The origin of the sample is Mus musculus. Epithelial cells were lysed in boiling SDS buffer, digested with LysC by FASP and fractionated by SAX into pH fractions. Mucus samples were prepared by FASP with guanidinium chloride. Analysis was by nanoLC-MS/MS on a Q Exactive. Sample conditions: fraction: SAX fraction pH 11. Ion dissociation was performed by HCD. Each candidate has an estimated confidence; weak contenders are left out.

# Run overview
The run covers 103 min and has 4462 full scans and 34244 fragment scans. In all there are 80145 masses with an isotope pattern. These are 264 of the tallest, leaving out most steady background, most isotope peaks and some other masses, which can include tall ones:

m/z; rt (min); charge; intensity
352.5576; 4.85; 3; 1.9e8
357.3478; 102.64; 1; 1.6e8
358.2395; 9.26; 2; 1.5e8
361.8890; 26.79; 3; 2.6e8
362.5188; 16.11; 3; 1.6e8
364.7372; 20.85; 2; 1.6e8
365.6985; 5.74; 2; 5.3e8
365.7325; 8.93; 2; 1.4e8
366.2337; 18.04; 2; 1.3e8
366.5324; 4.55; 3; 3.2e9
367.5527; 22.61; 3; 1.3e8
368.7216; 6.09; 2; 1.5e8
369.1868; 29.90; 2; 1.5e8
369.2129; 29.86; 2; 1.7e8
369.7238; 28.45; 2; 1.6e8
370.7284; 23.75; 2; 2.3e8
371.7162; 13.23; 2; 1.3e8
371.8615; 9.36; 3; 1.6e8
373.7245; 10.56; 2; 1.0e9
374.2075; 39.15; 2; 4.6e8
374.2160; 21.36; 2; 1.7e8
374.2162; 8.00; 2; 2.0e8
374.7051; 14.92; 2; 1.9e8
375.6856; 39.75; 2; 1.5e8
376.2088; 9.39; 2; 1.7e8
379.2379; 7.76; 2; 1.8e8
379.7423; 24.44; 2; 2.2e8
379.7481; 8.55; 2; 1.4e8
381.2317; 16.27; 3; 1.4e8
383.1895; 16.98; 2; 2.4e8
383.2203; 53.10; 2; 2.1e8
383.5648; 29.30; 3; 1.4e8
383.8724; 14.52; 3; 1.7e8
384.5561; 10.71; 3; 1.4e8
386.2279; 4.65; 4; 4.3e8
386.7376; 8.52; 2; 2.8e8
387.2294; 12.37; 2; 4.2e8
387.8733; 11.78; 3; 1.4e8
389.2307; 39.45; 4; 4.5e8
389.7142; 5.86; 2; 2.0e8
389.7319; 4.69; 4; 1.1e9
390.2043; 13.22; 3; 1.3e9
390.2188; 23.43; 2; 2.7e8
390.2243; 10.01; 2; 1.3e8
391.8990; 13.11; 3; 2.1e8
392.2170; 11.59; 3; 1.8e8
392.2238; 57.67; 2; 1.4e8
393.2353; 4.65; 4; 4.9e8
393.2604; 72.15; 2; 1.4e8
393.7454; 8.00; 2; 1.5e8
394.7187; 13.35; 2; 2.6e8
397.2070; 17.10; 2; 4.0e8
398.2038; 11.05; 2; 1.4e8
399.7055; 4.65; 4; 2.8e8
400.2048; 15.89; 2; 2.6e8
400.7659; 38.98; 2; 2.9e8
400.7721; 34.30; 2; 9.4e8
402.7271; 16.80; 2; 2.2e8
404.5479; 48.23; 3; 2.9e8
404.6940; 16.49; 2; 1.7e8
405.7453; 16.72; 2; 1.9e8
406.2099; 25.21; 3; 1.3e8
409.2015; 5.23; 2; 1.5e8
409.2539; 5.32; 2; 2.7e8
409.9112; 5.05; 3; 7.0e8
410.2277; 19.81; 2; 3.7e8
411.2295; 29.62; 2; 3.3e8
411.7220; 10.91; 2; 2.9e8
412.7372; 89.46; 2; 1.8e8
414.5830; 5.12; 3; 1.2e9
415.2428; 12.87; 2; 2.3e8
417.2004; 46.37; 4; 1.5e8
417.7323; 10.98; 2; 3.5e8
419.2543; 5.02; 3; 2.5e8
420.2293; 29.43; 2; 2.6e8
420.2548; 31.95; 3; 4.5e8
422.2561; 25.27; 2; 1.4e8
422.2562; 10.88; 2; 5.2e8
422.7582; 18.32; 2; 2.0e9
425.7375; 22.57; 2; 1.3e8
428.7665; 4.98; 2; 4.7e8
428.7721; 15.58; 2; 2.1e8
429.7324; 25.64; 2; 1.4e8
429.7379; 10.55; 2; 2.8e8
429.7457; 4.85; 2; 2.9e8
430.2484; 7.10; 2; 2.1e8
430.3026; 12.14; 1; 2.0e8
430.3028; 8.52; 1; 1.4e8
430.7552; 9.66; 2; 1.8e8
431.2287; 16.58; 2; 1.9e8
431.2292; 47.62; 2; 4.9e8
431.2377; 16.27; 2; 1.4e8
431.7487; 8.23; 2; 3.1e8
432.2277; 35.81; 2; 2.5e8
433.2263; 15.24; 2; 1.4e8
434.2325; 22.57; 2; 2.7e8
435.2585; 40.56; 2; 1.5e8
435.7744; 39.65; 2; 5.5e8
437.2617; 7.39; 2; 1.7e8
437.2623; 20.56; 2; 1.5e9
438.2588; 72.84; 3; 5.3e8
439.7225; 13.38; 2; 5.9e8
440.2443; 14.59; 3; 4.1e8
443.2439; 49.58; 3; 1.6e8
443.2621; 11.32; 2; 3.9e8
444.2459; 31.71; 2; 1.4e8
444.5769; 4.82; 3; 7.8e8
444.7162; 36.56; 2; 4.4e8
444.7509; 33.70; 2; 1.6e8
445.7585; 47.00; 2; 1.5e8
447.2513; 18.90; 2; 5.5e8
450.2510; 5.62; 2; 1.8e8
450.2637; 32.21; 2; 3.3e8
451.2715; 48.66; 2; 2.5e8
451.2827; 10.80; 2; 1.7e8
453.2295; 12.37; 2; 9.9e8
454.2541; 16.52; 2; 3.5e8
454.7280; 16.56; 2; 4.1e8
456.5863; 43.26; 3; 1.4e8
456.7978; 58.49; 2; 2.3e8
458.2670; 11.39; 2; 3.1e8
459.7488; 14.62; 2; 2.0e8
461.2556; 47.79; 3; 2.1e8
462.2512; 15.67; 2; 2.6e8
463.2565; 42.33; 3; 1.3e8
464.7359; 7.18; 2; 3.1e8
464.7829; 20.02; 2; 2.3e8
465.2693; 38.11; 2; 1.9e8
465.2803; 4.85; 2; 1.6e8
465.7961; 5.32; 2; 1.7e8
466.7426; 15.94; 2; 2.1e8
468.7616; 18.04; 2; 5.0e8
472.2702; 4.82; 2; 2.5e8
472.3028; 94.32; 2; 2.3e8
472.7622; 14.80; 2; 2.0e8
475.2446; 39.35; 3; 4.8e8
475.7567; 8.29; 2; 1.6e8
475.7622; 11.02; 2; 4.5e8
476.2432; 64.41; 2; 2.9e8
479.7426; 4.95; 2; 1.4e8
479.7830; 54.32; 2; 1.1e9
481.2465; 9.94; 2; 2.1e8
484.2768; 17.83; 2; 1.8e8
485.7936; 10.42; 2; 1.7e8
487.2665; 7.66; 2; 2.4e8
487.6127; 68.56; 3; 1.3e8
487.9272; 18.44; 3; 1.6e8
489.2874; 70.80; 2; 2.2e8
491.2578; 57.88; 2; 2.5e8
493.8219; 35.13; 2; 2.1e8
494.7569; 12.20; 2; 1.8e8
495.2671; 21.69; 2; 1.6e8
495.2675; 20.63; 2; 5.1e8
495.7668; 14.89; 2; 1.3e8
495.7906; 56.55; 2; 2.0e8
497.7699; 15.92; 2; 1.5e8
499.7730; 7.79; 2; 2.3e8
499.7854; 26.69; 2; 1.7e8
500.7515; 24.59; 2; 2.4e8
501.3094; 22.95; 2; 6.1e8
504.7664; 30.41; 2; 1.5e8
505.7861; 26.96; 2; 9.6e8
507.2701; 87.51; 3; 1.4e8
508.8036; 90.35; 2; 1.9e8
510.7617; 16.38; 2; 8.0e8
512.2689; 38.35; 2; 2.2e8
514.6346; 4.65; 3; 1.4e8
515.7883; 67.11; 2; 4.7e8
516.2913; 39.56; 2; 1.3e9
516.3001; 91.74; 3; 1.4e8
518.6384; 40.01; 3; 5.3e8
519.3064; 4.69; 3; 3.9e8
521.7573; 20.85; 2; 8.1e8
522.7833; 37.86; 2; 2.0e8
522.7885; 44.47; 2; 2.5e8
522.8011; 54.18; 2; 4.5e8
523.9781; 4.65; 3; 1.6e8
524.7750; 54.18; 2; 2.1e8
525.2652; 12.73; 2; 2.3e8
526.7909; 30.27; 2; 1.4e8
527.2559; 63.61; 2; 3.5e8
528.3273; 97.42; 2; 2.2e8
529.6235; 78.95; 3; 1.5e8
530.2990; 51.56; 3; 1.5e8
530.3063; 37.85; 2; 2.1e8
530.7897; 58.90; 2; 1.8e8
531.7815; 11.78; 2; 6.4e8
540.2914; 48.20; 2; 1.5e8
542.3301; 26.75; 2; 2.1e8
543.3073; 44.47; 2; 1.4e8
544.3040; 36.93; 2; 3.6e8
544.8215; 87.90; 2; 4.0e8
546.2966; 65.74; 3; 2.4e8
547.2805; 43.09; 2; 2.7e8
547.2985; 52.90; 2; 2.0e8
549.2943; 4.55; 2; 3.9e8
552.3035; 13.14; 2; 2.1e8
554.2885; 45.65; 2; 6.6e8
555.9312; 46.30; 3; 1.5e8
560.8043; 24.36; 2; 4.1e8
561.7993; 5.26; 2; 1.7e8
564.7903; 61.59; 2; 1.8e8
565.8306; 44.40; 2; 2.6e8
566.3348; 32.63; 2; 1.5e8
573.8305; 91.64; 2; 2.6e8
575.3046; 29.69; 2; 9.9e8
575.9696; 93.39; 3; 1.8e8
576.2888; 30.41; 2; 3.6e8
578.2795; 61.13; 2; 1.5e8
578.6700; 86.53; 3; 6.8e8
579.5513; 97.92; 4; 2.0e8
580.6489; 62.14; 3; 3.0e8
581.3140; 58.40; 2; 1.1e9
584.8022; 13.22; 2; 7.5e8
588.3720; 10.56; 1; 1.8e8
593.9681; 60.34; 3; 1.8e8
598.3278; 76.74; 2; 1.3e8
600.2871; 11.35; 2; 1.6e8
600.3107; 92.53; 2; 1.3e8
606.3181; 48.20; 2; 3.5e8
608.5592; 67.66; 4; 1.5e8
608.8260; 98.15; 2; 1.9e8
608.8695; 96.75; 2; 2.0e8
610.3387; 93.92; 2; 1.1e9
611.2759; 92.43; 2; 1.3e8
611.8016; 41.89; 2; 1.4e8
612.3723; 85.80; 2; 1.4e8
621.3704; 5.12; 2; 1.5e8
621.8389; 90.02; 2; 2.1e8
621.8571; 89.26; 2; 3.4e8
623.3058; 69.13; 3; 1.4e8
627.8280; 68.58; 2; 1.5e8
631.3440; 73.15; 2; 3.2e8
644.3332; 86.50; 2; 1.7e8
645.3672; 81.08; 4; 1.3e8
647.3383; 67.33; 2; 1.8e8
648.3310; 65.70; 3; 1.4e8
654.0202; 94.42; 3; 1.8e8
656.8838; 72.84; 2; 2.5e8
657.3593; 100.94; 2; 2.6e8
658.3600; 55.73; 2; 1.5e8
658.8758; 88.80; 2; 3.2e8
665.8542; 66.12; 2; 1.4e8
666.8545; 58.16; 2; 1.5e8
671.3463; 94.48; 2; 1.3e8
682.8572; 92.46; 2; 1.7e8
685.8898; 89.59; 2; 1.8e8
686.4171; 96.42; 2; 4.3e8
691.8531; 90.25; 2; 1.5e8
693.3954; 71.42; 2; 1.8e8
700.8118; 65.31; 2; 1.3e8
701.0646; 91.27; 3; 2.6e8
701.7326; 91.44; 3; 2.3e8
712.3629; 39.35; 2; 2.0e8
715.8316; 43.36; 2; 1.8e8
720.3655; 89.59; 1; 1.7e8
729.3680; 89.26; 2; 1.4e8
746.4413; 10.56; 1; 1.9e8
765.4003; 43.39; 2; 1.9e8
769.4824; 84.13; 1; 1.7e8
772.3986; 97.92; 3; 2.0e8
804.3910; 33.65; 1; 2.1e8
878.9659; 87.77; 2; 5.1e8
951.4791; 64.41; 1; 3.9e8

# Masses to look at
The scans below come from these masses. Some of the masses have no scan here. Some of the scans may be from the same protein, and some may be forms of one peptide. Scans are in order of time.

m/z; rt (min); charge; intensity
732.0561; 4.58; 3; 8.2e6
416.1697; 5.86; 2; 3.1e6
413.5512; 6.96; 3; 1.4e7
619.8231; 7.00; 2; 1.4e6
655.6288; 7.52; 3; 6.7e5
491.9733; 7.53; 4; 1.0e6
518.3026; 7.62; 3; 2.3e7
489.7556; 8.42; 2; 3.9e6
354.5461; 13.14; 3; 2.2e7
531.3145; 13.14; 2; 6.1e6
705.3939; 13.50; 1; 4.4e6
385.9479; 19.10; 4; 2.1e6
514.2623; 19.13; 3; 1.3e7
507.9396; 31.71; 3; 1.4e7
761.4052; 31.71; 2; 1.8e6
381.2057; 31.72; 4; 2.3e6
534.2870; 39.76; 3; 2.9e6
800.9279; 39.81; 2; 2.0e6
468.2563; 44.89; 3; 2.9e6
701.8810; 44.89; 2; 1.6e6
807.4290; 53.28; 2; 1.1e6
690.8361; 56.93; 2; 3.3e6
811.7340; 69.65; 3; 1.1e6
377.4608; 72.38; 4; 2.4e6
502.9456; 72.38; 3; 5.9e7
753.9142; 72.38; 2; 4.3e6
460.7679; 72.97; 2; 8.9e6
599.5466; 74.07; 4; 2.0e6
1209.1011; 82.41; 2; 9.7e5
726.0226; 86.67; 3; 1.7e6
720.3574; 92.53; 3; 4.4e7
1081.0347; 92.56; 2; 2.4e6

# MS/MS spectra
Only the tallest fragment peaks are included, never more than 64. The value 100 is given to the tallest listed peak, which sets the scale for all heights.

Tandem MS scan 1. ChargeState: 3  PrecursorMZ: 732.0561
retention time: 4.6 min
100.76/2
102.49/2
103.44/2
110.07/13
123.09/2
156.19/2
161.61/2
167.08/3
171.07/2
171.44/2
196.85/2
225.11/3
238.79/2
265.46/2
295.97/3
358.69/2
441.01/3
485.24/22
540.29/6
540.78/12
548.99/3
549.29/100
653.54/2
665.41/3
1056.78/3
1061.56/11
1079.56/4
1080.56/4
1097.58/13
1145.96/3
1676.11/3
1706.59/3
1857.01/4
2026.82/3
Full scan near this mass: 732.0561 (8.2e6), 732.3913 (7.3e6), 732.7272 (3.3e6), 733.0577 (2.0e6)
What each peak is: nothing assigned
Best candidate: no peptide assigned

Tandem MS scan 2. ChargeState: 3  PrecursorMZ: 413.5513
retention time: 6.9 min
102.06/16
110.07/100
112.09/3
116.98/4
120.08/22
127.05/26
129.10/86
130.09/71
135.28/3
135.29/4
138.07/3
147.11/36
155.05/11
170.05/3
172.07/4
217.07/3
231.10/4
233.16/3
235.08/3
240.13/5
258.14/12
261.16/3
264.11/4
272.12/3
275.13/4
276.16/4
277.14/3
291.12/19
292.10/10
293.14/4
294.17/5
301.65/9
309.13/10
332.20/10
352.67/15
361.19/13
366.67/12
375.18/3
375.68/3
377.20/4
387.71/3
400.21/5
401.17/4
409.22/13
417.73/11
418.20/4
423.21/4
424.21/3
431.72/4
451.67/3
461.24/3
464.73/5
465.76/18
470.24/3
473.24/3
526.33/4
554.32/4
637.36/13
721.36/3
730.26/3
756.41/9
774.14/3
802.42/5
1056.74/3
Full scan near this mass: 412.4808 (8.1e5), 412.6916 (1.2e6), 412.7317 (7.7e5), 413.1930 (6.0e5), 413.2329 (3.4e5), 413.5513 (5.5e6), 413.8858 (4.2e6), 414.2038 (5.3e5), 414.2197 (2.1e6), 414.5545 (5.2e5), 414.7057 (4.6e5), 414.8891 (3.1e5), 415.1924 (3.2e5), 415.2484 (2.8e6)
What each peak is:
y1 +K	147.11
y2 +E	276.16
y3 +T	377.20
y5 +FI	637.36
y7^2 +HR	465.76
b2 +GN	172.07
b3 +H	309.13
b5^2 +HR	301.65
b6^2 +F	375.18
b7^2 +I	431.72
y1-H2O	129.10
y1-NH3	130.09
y2-H2O	258.14
b2-NH3	155.05
b3-H2O	291.12
b3-NH3	292.10
b5-NH3^2	293.14
b6-NH3^2	366.67
b7-NH3^2	423.21
b8-H2O^2	473.24
TE internal	231.10
FI-CO internal	233.16
FI internal	261.16
HH internal	275.13
HR internal	294.17
HRFI internal	554.32
Imm-E	102.06
Imm-H	110.07
Imm-R-NH3	112.09
Imm-F	120.08
Best candidate: GNHHRFITEK
Posterior probability: 0.99

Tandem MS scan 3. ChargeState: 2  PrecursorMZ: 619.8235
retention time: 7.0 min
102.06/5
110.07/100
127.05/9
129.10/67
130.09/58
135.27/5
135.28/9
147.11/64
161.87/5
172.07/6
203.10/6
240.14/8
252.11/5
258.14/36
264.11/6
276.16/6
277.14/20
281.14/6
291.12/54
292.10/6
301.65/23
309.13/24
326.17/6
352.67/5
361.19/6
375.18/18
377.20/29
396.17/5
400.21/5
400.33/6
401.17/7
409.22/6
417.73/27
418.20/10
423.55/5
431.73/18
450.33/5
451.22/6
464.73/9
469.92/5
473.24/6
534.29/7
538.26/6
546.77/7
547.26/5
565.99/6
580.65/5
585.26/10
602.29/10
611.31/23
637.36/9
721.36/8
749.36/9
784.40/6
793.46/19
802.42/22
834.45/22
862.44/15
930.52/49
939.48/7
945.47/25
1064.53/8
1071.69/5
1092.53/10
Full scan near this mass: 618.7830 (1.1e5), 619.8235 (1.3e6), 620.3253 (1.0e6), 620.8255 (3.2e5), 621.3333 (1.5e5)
Same neutral mass as scan 2, in a different charge state and at about the same time. Shared peaks include that scan's b3, b5^2, b6^2, b7^2, y1, y2, y3 and y5.
What each peak is:
y1 +K	147.11
y2 +E	276.16
y3 +T	377.20
y5 +FI	637.36
y6 +R	793.46
y7 +H	930.52
y8^2 +H	534.29
b2 +GN	172.07
b3 +H	309.13
b5 +HR	602.29
b5^2	301.65
b6 +F	749.36
b6^2	375.18
b7 +I	862.44
b7^2	431.73
b9 +TE	1092.53
b9^2	546.77
y1-H2O	129.10
y1-NH3	130.09
y2-H2O	258.14
b3-H2O	291.12
b3-NH3	292.10
b5-NH3	585.26
b8-H2O	945.47
b8-H2O^2	473.24
b9-NH3^2	538.26
a3	281.14
a6	721.36
a7	834.45
parent-NH3^2	611.31
NH internal	252.11
Imm-E	102.06
Imm-H	110.07
Best candidate: GNHHRFITEK
Posterior probability: 0.99

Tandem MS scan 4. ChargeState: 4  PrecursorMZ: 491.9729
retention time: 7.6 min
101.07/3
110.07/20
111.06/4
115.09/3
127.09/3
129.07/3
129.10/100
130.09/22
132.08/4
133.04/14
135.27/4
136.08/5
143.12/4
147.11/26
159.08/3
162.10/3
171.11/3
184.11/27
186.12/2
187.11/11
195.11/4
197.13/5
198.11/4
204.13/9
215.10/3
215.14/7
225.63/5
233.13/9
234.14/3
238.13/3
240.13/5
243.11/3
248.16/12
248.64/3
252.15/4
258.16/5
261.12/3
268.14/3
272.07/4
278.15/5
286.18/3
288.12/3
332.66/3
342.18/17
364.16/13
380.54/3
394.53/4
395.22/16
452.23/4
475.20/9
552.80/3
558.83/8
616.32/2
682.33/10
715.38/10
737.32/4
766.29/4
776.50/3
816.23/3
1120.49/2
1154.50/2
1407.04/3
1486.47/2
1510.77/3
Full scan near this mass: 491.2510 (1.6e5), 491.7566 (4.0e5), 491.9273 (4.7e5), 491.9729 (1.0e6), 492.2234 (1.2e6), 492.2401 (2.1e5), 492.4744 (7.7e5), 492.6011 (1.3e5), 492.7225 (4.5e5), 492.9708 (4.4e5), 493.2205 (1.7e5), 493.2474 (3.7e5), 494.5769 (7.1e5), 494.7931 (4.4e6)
What each peak is:
y1 +K	147.11
y2 +G	204.13
y3 +C(+57.02)	364.16
y6 +C(+57.02)NQ	766.29
b2 +RT	258.16
b3 +H	395.22
b3^2	198.11
b4^2 +T	248.64
b6 +GE	682.33
b12^2	737.32
y1-H2O	129.10
y1-NH3	130.09
y2-H2O	186.12
y2-NH3	187.11
y4-NH3	475.20
b5-H2O^2	268.14
b6-H2O^2	332.66
TGE internal	288.12
Imm-Q	101.07
Imm-H	110.07
Imm-C(cam)	133.04
Imm-Y	136.08
Best candidate: RTHTGEKPYEC(+57.02)NQC(+57.02)GK
Posterior probability: 0.99

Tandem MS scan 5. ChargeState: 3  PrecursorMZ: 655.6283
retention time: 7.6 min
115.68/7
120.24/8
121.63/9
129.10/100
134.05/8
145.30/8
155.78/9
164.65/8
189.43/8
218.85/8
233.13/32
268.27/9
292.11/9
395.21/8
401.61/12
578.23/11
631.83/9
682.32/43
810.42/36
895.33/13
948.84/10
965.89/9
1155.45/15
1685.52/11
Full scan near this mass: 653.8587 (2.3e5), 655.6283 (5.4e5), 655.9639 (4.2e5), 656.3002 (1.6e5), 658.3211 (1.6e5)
What each peak is:
y7	895.33
y9 +PY	1155.45
y9^2	578.23
b3 +RTH	395.21
b6 +TGE	682.32
b7 +K	810.42
y1-H2O	129.10
Best candidate: RTHTGEKPYEC(+57.02)NQC(+57.02)GK
Posterior probability: 0.90

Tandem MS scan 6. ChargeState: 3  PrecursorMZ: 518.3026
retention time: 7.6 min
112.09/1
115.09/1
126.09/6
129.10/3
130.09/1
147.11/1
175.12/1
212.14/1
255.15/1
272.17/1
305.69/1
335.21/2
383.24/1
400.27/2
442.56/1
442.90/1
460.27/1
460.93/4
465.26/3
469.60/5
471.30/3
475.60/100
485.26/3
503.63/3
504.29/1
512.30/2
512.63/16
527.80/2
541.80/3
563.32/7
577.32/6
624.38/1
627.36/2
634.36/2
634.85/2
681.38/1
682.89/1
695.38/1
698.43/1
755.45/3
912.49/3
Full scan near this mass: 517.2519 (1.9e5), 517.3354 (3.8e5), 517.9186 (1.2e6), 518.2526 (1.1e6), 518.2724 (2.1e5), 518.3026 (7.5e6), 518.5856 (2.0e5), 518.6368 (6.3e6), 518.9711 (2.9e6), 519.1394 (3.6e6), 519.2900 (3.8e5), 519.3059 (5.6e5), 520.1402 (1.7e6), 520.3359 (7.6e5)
What each peak is:
y1 +R	175.12
y2 +P	272.17
y6^2	335.21
y9 +GGE	912.49
b7	698.43
b8 +G	755.45
y2-NH3	255.15
b6-NH3	624.38
b7-NH3	681.38
parent-H2O^3	512.30
parent-NH3^3	512.63
Imm-R-NH3	112.09
Best candidate: TGQLLKGGEGARIPR
Posterior probability: 0.80
Next best: another sequence or form (prob. 0.20)

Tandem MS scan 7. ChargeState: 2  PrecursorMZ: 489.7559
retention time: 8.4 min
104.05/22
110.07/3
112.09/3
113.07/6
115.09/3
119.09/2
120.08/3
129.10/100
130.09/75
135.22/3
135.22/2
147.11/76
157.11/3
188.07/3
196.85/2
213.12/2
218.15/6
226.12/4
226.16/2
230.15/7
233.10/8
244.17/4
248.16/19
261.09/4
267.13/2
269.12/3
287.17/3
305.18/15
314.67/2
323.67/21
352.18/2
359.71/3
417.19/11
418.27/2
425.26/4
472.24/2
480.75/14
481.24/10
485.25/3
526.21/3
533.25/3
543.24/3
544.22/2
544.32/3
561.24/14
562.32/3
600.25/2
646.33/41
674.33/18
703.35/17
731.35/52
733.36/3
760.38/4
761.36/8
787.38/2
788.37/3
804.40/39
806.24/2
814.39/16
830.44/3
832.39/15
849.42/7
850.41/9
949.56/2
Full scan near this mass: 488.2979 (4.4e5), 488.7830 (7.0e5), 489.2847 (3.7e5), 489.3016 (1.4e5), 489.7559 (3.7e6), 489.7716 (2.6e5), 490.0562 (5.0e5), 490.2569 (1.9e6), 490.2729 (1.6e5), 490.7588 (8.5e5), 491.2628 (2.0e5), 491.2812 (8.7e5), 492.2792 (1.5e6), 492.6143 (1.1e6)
What each peak is:
y1 +K	147.11
y2 +T	248.16
y3 +G	305.18
y4 +I	418.27
y6 +GS	562.32
y7^2 +R	359.71
b2 +ME	261.09
b3 +R	417.19
b5 +GS	561.24
b6 +I	674.33
b7 +G	731.35
b8 +T	832.39
y1-H2O	129.10
y1-NH3	130.09
y2-H2O	230.15
y3-H2O	287.17
y8-NH3	830.44
b5-H2O	543.24
b5-NH3	544.22
b8-H2O	814.39
a2	233.10
a5	533.25
a6	646.33
a7	703.35
a8	804.40
parent-H2O^2	480.75
parent-NH3^2	481.24
Imm-M	104.05
Imm-R-NH3	112.09
Best candidate: MERGSIGTK
Posterior probability: 0.99

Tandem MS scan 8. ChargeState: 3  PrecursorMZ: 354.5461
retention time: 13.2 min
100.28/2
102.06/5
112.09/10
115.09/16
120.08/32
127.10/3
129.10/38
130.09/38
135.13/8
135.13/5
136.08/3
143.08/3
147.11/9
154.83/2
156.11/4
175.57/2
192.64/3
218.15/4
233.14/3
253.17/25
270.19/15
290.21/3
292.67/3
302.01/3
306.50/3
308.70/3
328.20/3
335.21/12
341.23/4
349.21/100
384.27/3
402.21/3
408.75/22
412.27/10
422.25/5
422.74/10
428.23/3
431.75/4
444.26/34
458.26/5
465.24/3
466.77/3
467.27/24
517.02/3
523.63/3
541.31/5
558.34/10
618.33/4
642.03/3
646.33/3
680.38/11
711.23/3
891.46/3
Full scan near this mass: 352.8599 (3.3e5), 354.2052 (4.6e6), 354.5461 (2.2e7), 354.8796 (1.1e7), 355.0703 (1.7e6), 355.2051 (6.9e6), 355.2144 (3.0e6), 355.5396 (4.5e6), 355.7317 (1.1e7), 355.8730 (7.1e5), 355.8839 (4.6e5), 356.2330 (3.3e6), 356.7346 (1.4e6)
What each peak is:
y1 +K	147.11
y2 +A	218.15
b2 +LR	270.19
b3 +A	341.23
b4 +A	412.27
b5 +E	541.31
b6^2 +R	349.21
b7^2 +F	422.74
b8^2 +A	458.26
y1-H2O	129.10
y1-NH3	130.09
b2-NH3	253.17
b6-NH3	680.38
a4	384.27
AA-CO internal	115.09
AA internal	143.08
RAAE internal	428.23
Imm-E	102.06
Imm-R-NH3	112.09
Imm-F	120.08
Best candidate: LRAAERFAK
Posterior probability: 0.99

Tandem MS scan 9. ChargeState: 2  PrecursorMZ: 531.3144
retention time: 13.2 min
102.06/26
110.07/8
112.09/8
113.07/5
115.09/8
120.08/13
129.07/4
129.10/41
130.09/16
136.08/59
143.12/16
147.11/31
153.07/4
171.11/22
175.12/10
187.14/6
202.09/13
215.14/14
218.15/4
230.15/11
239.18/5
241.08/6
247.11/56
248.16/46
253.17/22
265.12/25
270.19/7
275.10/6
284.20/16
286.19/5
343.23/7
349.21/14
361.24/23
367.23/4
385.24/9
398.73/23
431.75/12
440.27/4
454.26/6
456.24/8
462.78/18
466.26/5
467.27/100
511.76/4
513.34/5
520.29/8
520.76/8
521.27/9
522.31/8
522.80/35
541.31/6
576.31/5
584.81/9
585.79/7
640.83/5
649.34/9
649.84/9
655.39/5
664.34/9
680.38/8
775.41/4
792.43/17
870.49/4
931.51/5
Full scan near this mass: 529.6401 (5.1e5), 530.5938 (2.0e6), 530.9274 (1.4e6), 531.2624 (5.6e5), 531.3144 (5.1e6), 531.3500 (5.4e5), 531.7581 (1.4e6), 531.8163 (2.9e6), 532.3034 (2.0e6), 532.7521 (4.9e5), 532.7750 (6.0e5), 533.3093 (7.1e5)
Same neutral mass as scan 8, at another charge and at about the same time. Recurring here: scan 8's b2, b5, b6^2, y1 and y2.
What each peak is:
y1 +K	147.11
y2 +A	218.15
y7	792.43
b2 +LR	270.19
b5 +AAE	541.31
b6^2 +R	349.21
y1-H2O	129.10
y1-NH3	130.09
y7-NH3	775.41
y8-NH3	931.51
y8-NH3^2	466.26
b2-NH3	253.17
b6-NH3	680.38
parent-H2O^2	522.31
parent-NH3^2	522.80
Imm-E	102.06
Imm-R-NH3	112.09
Imm-F	120.08
Best candidate: LRAAERFAK
Posterior probability: 0.99

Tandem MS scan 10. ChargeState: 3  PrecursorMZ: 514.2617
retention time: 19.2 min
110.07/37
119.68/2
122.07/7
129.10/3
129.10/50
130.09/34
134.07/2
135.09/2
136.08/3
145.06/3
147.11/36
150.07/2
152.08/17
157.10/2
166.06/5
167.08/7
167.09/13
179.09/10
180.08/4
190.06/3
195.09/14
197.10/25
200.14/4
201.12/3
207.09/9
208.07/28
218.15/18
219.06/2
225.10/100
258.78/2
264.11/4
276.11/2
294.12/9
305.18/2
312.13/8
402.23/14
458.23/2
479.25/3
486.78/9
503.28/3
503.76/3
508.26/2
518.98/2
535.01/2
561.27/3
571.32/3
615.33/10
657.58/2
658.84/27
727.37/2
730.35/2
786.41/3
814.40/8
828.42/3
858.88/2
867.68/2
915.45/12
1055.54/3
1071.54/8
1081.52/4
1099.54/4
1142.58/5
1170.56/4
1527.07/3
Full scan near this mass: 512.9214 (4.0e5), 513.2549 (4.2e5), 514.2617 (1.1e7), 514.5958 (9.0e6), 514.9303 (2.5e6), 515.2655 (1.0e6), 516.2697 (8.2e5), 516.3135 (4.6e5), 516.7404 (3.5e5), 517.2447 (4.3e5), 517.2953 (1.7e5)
What each peak is:
y1 +K	147.11
y2 +A	218.15
y3 +S	305.18
y4 +P	402.23
y5 +T	503.28
y9^2	486.78
y12^2 +GAE	615.33
y13^2 +S	658.84
y14^2 +H	727.37
b2 +SH	225.10
b3 +S	312.13
y1-H2O	129.10
y1-NH3	130.09
y2-H2O	200.14
y2-NH3	201.12
b2-H2O	207.09
b3-H2O	294.12
b11-H2O^2	561.27
a2	197.10
parent-H2O^3	508.26
SG internal	145.06
Imm-H	110.07
Best candidate: SHSGAEARLETPSAK
Posterior probability: 0.99

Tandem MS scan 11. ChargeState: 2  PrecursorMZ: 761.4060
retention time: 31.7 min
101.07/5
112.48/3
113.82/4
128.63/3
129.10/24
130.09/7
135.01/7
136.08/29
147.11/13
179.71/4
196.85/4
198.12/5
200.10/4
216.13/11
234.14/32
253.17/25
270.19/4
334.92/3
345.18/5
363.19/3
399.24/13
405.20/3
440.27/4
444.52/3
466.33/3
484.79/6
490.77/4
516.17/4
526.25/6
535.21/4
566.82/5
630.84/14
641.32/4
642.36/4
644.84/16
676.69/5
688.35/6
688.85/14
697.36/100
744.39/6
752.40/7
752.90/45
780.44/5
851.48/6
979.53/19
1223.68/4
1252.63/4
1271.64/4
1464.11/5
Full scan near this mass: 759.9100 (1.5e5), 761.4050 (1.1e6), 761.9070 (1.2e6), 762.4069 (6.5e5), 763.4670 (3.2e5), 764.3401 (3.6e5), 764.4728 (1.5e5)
What each peak is:
y1 +K	147.11
y2 +S	234.14
y3 +E	363.19
y4 +Y	526.25
y10	1252.63
b2 +LR	270.19
b3 +E	399.24
b10^2	644.84
b11^2 +S	688.35
y1-H2O	129.10
y1-NH3	130.09
y2-H2O	216.13
y3-H2O	345.18
b2-NH3	253.17
b6-NH3	780.44
b7-NH3	851.48
b8-NH3	979.53
b10-NH3	1271.64
parent-H2O^2	752.40
parent-NH3^2	752.90
AQ internal	200.10
Imm-Q	101.07
Imm-Y	136.08
Best candidate: LREERLAQYESK
Posterior probability: 0.99

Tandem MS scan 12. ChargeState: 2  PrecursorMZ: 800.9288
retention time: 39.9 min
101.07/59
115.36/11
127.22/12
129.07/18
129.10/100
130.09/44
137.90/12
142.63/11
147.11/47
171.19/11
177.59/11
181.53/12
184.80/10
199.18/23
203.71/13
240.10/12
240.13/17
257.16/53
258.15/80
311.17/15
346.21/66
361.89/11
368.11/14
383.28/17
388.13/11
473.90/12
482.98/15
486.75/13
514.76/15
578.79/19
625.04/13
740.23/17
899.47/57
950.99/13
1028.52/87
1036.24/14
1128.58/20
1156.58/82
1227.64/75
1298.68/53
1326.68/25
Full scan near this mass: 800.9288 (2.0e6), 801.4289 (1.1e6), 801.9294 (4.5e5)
What each peak is:
y1 +K	147.11
y3 +AQ	346.21
b3 +LIR	383.28
b7	899.47
b8 +E	1028.52
b8^2	514.76
b9 +Q	1156.58
b9^2	578.79
b11 +VA	1326.68
y1-H2O	129.10
y1-NH3	130.09
y2-H2O	257.16
y2-NH3	258.15
a2	199.18
a9	1128.58
Imm-Q	101.07
Best candidate: LIRQQMEEQVAQK
Posterior probability: 0.99

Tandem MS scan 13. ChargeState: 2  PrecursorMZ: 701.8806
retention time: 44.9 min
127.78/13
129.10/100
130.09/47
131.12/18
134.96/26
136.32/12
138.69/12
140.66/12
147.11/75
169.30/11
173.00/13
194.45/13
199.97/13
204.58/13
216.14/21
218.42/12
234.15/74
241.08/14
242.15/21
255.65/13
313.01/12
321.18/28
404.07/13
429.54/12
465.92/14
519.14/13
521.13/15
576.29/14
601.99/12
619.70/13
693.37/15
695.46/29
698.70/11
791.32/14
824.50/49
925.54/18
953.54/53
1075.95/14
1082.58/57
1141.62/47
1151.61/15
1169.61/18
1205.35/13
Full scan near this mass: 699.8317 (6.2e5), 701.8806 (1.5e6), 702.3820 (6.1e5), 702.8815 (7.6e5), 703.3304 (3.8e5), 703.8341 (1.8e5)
What each peak is:
y1 +K	147.11
y2 +S	234.15
y3 +S	321.18
b2 +LQ	242.15
b6	695.46
b7 +E	824.50
b8 +E	953.54
b9 +E	1082.58
b10 +S	1169.61
y1-H2O	129.10
y1-NH3	130.09
y2-H2O	216.14
b10-H2O	1151.61
a8	925.54
a10	1141.62
parent-NH3^2	693.37
Best candidate: LQARLLEEESSK
Posterior probability: 0.99

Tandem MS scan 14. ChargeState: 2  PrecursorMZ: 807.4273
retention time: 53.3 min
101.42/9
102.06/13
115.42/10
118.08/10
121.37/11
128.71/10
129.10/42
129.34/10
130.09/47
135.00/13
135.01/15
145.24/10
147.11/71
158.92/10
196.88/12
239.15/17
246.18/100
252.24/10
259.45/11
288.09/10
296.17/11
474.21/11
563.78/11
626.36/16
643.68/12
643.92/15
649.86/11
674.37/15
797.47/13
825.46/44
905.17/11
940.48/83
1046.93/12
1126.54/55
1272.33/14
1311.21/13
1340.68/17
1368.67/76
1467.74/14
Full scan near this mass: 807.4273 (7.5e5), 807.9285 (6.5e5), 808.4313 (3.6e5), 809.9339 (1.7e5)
What each peak is:
y1 +K	147.11
y2 +V	246.18
y6	674.37
b5	626.36
b8 +EAN	940.48
b10 +AD	1126.54
b10^2	563.78
b12 +LE	1368.67
b13 +V	1467.74
y1-H2O	129.10
y1-NH3	130.09
y12-H2O	1340.68
b2-NH3	239.15
Imm-E	102.06
Best candidate: VRALE(+57.02)EANADLEVK
Posterior probability: 0.15
Next best: (+57.02)-VRALEEANADLEVK (prob. 0.10); another sequence or form (prob. 0.75)
The fragments leave the site open.

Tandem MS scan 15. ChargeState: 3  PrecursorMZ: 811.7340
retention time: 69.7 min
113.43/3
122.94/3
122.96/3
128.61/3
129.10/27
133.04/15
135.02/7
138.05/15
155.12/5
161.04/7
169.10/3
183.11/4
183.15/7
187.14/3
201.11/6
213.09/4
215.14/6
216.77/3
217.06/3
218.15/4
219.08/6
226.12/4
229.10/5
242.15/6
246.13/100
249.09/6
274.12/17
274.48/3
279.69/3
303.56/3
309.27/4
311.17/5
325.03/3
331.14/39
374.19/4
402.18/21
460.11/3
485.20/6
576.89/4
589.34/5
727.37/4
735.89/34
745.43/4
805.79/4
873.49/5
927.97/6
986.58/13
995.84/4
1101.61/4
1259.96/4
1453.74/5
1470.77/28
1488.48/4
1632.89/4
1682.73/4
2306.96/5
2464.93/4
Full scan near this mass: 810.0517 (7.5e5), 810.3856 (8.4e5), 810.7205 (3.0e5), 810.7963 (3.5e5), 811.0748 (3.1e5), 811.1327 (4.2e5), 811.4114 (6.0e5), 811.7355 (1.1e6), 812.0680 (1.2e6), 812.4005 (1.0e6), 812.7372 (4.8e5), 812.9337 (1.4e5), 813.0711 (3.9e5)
What each peak is:
y2 +AK	218.15
y5 +RTN	589.34
y7 +GV	745.43
y8 +Q	873.49
y9 +L	986.58
y10 +D	1101.61
y15	1470.77
y15^2	735.89
b2 +C(+57.02)I	274.12
b3 +G	331.14
b4 +A	402.18
y1-H2O	129.10
y15-NH3	1453.74
y15-NH3^2	727.37
a1	133.04
a2	246.13
a4	374.19
AM(+15.99) internal	219.08
PGA internal	226.12
LQ internal	242.15
M(+15.99)T internal	249.09
PGAGSD internal	485.20
Best candidate: C(+57.02)IGAIAM(+15.99)TEPGAGSDLQGVRTNAK
Posterior probability: 0.90

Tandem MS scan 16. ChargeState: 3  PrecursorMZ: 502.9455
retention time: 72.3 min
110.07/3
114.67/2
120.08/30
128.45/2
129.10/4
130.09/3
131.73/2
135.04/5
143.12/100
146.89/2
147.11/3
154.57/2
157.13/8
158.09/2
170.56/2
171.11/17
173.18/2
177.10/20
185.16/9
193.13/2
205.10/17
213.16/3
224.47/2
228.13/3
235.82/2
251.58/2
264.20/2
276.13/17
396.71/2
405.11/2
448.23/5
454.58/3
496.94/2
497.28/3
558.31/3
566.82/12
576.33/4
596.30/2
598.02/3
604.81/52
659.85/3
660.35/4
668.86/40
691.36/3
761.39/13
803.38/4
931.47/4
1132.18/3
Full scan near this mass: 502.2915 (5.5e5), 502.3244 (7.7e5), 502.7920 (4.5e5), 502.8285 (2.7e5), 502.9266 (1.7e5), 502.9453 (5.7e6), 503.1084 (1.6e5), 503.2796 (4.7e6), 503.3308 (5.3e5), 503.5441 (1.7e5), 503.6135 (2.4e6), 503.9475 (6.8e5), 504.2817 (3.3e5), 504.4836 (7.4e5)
What each peak is:
y1 +K	147.11
y4 +LC(+57.02)R	576.33
y5 +D	691.36
y9^2	566.82
y11^2 +GF	668.86
b2 +GI	171.11
b3 +G	228.13
y1-H2O	129.10
y1-NH3	130.09
y7-NH3	931.47
y9-NH3^2	558.31
y11-H2O^2	659.85
y11-NH3^2	660.35
a2	143.12
parent-H2O^3	496.94
GF-CO internal	177.10
GF internal	205.10
GFA internal	276.13
Imm-F	120.08
parent-H2O^3 M+1	497.28
Best candidate: GIGFAITRDLC(+57.02)RK
Posterior probability: 0.99

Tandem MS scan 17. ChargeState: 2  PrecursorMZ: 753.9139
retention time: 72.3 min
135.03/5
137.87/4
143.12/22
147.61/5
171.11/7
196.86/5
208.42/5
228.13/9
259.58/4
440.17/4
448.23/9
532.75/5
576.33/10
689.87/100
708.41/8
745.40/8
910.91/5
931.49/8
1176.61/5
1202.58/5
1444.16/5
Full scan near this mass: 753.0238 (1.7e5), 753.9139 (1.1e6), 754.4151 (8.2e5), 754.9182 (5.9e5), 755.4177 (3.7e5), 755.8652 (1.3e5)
The same neutral mass as scan 16, in a different charge state and at about the same time. Shared peaks include scan 16's b2, b3 and y4.
What each peak is:
y4	576.33
b2 +GI	171.11
b3 +G	228.13
b9	931.49
a2	143.12
parent-NH3^2	745.40
Best candidate: GIGFAITRDLC(+57.02)RK
Posterior probability: 0.90

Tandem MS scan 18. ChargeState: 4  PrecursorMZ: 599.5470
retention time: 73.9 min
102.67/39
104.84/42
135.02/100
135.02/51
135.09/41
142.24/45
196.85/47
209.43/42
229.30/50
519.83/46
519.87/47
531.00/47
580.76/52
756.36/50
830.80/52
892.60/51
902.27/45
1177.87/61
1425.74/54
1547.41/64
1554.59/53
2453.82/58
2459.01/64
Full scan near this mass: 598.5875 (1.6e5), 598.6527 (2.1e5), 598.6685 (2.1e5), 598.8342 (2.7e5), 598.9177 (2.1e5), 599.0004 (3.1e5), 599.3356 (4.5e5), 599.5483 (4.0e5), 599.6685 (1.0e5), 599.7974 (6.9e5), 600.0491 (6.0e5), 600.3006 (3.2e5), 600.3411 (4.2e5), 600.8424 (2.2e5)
What each peak is: nothing assigned
Best candidate: not identified

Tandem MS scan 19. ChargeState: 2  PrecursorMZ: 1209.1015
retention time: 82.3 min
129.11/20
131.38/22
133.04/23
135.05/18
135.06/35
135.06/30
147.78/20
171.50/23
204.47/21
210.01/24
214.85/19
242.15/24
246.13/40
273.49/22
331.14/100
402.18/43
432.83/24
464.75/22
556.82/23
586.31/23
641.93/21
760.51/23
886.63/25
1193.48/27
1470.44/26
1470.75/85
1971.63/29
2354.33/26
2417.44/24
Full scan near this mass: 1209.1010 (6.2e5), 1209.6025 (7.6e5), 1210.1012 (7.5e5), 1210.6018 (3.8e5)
Relative to scan 15, this peptide measures about 15.99 Da lighter. Recurring here: scan 15's b3, b4 and y15.
What each peak is:
y15	1470.75
b3 +C(+57.02)IG	331.14
b4 +A	402.18
b6 +IA	586.31
a1	133.04
a2	246.13
IGA internal	242.15
Best candidate: C(+57.02)IGAIAMTEPGAGSDLQGVRTNAK
Posterior probability: 0.60
Next best: another sequence or form (prob. 0.40)

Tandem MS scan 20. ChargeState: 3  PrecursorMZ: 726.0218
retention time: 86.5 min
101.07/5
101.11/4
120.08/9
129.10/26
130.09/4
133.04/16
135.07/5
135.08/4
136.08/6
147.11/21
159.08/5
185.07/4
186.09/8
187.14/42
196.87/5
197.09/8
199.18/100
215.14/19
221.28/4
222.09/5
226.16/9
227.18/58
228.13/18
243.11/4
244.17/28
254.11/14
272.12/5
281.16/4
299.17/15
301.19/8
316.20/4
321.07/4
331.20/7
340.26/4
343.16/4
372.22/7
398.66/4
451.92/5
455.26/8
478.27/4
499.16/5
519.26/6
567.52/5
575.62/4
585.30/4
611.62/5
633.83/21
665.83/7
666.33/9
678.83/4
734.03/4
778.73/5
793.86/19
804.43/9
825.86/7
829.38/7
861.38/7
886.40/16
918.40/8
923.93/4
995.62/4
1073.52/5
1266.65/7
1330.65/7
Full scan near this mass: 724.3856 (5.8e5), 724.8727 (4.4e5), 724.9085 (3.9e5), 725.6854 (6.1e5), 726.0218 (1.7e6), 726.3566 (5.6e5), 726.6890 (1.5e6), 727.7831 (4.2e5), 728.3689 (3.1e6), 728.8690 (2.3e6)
What each peak is:
y1 +K	147.11
y2 +P	244.17
y3 +G	301.19
y4 +A	372.22
y5 +M(+15.99)	519.26
y12	1330.65
y12^2	665.83
y14^2 +C(+57.02)C(+57.02)	825.86
y15^2 +A	861.38
y16^2 +N	918.40
b2 +IL	227.18
b3 +L	340.26
y1-H2O	129.10
y1-NH3	130.09
y2-H2O	226.16
y5-CH4SO	455.26
y12-CH4SO	1266.65
y12-CH4SO^2	633.83
y14-CH4SO^2	793.86
y15-CH4SO^2	829.38
y16-CH4SO^2	886.40
a2	199.18
LNA internal	299.17
Imm-K	101.11
Imm-C(cam)	133.04
y12^2 M+1	666.33
Best candidate: ILLNAC(+57.02)C(+57.02)PGWVRTDM(+15.99)AGPK as its M+1 isotope
Posterior probability: 0.98

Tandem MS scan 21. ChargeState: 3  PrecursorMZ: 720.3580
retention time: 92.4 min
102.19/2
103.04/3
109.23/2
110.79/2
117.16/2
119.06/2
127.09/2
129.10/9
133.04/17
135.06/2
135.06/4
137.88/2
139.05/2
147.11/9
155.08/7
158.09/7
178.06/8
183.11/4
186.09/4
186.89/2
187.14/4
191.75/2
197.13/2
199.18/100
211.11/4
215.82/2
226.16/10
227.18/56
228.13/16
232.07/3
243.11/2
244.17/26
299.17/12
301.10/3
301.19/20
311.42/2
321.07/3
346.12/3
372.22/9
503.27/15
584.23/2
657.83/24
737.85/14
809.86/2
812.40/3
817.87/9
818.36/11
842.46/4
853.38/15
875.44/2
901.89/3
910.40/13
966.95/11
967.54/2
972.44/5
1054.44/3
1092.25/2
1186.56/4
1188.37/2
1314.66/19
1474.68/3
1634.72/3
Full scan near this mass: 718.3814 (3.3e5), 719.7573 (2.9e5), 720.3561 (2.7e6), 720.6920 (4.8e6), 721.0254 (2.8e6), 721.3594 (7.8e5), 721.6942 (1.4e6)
What each peak is:
y1 +K	147.11
y2 +P	244.17
y3 +G	301.19
y4 +A	372.22
y5 +M	503.27
y8 +RTD	875.44
y12	1314.66
y12^2	657.83
y13 +C(+57.02)	1474.68
y13^2	737.85
y14 +C(+57.02)	1634.72
y14^2	817.87
y15^2 +A	853.38
y16^2 +N	910.40
y17^2 +L	966.95
b2 +IL	227.18
y1-H2O	129.10
y2-H2O	226.16
y16-NH3^2	901.89
a2	199.18
PG-CO internal	127.09
PG internal	155.08
NA-CO internal	158.09
NA internal	186.09
LN internal	228.13
AC(+57.02) internal	232.07
LNA internal	299.17
C(+57.02)C(+57.02) internal	321.07
NAC(+57.02) internal	346.12
Imm-C(cam)	133.04
y14^2 M+1	818.36
Best candidate: ILLNAC(+57.02)C(+57.02)PGWVRTDMAGPK
Posterior probability: 0.99

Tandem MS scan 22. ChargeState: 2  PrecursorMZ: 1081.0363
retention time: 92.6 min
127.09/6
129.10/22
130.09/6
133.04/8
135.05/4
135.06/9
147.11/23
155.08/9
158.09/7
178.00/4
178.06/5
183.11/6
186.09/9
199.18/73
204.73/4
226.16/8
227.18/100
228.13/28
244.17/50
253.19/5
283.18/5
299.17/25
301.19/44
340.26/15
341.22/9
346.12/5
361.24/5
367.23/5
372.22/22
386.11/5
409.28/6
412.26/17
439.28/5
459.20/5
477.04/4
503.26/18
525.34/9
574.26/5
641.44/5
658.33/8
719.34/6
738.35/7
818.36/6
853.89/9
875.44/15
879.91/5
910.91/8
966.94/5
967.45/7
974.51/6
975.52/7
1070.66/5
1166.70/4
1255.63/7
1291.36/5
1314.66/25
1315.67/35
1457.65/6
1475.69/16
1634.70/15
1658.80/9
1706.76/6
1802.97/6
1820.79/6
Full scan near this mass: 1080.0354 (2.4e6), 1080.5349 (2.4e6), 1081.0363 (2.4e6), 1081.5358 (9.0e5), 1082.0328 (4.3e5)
What each peak is:
y1 +K	147.11
y2 +P	244.17
y3 +G	301.19
y4 +A	372.22
y5 +M	503.26
y7 +TD	719.34
y8 +R	875.44
y9 +V	974.51
y12 +PGW	1314.66
y17^2	966.94
b2 +IL	227.18
b3 +L	340.26
b5 +NA	525.34
y1-H2O	129.10
y1-NH3	130.09
y2-H2O	226.16
y3-H2O	283.18
y13-NH3	1457.65
a2	199.18
PG-CO internal	127.09
PG internal	155.08
NA-CO internal	158.09
NA internal	186.09
LN internal	228.13
LNA internal	299.17
LLN internal	341.22
NAC(+57.02) internal	346.12
LLNA internal	412.26
LNAC(+57.02) internal	459.20
Imm-C(cam)	133.04
y17^2 M+1	967.45
y9 M+1	975.52
y12 M+1	1315.67
Best candidate: ILLNAC(+57.02)C(+57.02)PGWVRTDMAGPK as its M+2 isotope
Posterior probability: 0.99

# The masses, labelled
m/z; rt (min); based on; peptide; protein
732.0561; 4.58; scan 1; unlabelled; -
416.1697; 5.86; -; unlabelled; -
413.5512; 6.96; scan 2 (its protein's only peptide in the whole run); GNHHRFITEK; St6galnac6 (rests on one peptide)
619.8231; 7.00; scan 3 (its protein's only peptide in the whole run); GNHHRFITEK; St6galnac6 (rests on one peptide)
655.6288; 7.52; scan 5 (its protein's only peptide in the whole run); RTHTGEKPYEC(+57.02)NQC(+57.02)GK; Znf182 (or a close relative) (rests on one peptide)
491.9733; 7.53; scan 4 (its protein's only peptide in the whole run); RTHTGEKPYEC(+57.02)NQC(+57.02)GK; Znf182 (or a close relative) (rests on one peptide)
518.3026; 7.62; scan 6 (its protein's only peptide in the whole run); TGQLLKGGEGARIPR (uncertain); Acd, if the peptide is right (rests on one peptide)
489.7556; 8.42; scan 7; MERGSIGTK; Scp2
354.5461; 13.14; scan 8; LRAAERFAK; Snd1
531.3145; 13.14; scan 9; LRAAERFAK; Snd1
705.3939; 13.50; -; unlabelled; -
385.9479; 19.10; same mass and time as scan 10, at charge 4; SHSGAEARLETPSAK; Acadl
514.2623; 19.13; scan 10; SHSGAEARLETPSAK; Acadl
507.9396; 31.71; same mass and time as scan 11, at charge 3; LREERLAQYESK; Eef1b
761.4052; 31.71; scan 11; LREERLAQYESK; Eef1b
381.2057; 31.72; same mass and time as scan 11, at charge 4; LREERLAQYESK; Eef1b
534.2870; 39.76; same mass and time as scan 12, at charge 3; LIRQQMEEQVAQK; Swap70
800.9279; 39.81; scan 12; LIRQQMEEQVAQK; Swap70
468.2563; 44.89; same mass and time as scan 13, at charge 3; LQARLLEEESSK; Swap70
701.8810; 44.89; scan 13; LQARLLEEESSK; Swap70
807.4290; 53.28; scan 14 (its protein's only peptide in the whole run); VRALE(+57.02)EANADLEVK (only a guess); KRT14 of Homo sapiens (or a close relative), a contaminant, if the peptide is right (rests on one peptide)
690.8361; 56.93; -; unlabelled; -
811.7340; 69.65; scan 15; C(+57.02)IGAIAM(+15.99)TEPGAGSDLQGVRTNAK; Acadl
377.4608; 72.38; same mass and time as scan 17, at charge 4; GIGFAITRDLC(+57.02)RK; Cbr1 (or a close relative)
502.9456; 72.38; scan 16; GIGFAITRDLC(+57.02)RK; Cbr1 (or a close relative)
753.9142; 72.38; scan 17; GIGFAITRDLC(+57.02)RK; Cbr1 (or a close relative)
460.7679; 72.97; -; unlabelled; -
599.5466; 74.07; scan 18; unlabelled; -
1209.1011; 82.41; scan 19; C(+57.02)IGAIAMTEPGAGSDLQGVRTNAK (uncertain); Acadl, if the peptide is right
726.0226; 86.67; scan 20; ILLNAC(+57.02)C(+57.02)PGWVRTDM(+15.99)AGPK as its M+1 isotope; Cbr1
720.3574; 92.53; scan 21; ILLNAC(+57.02)C(+57.02)PGWVRTDMAGPK; Cbr1
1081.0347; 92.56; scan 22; ILLNAC(+57.02)C(+57.02)PGWVRTDMAGPK as its M+2 isotope; Cbr1

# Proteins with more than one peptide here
- Scans 10 and 15: 2 peptides of Long-chain specific acyl-CoA dehydrogenase, mitochondrial (Acadl, P51174). These scans cover residues 28-42 and 166-189 of its 430 residues. Scan 19 may belong here too.
- Scans 12 and 13: 2 peptides of Switch-associated protein 70 (Swap70, Q6A028). These scans cover residues 396-408 and 449-460 of its 585 residues.
- Scans 16, 17, 20, 21 and 22: 2 peptides of Carbonyl reductase [NADPH] 1 (Cbr1, P48758). These scans cover residues 16-28 and 221-239 of its 277 residues. 1 of the peptides could also come from a close relative.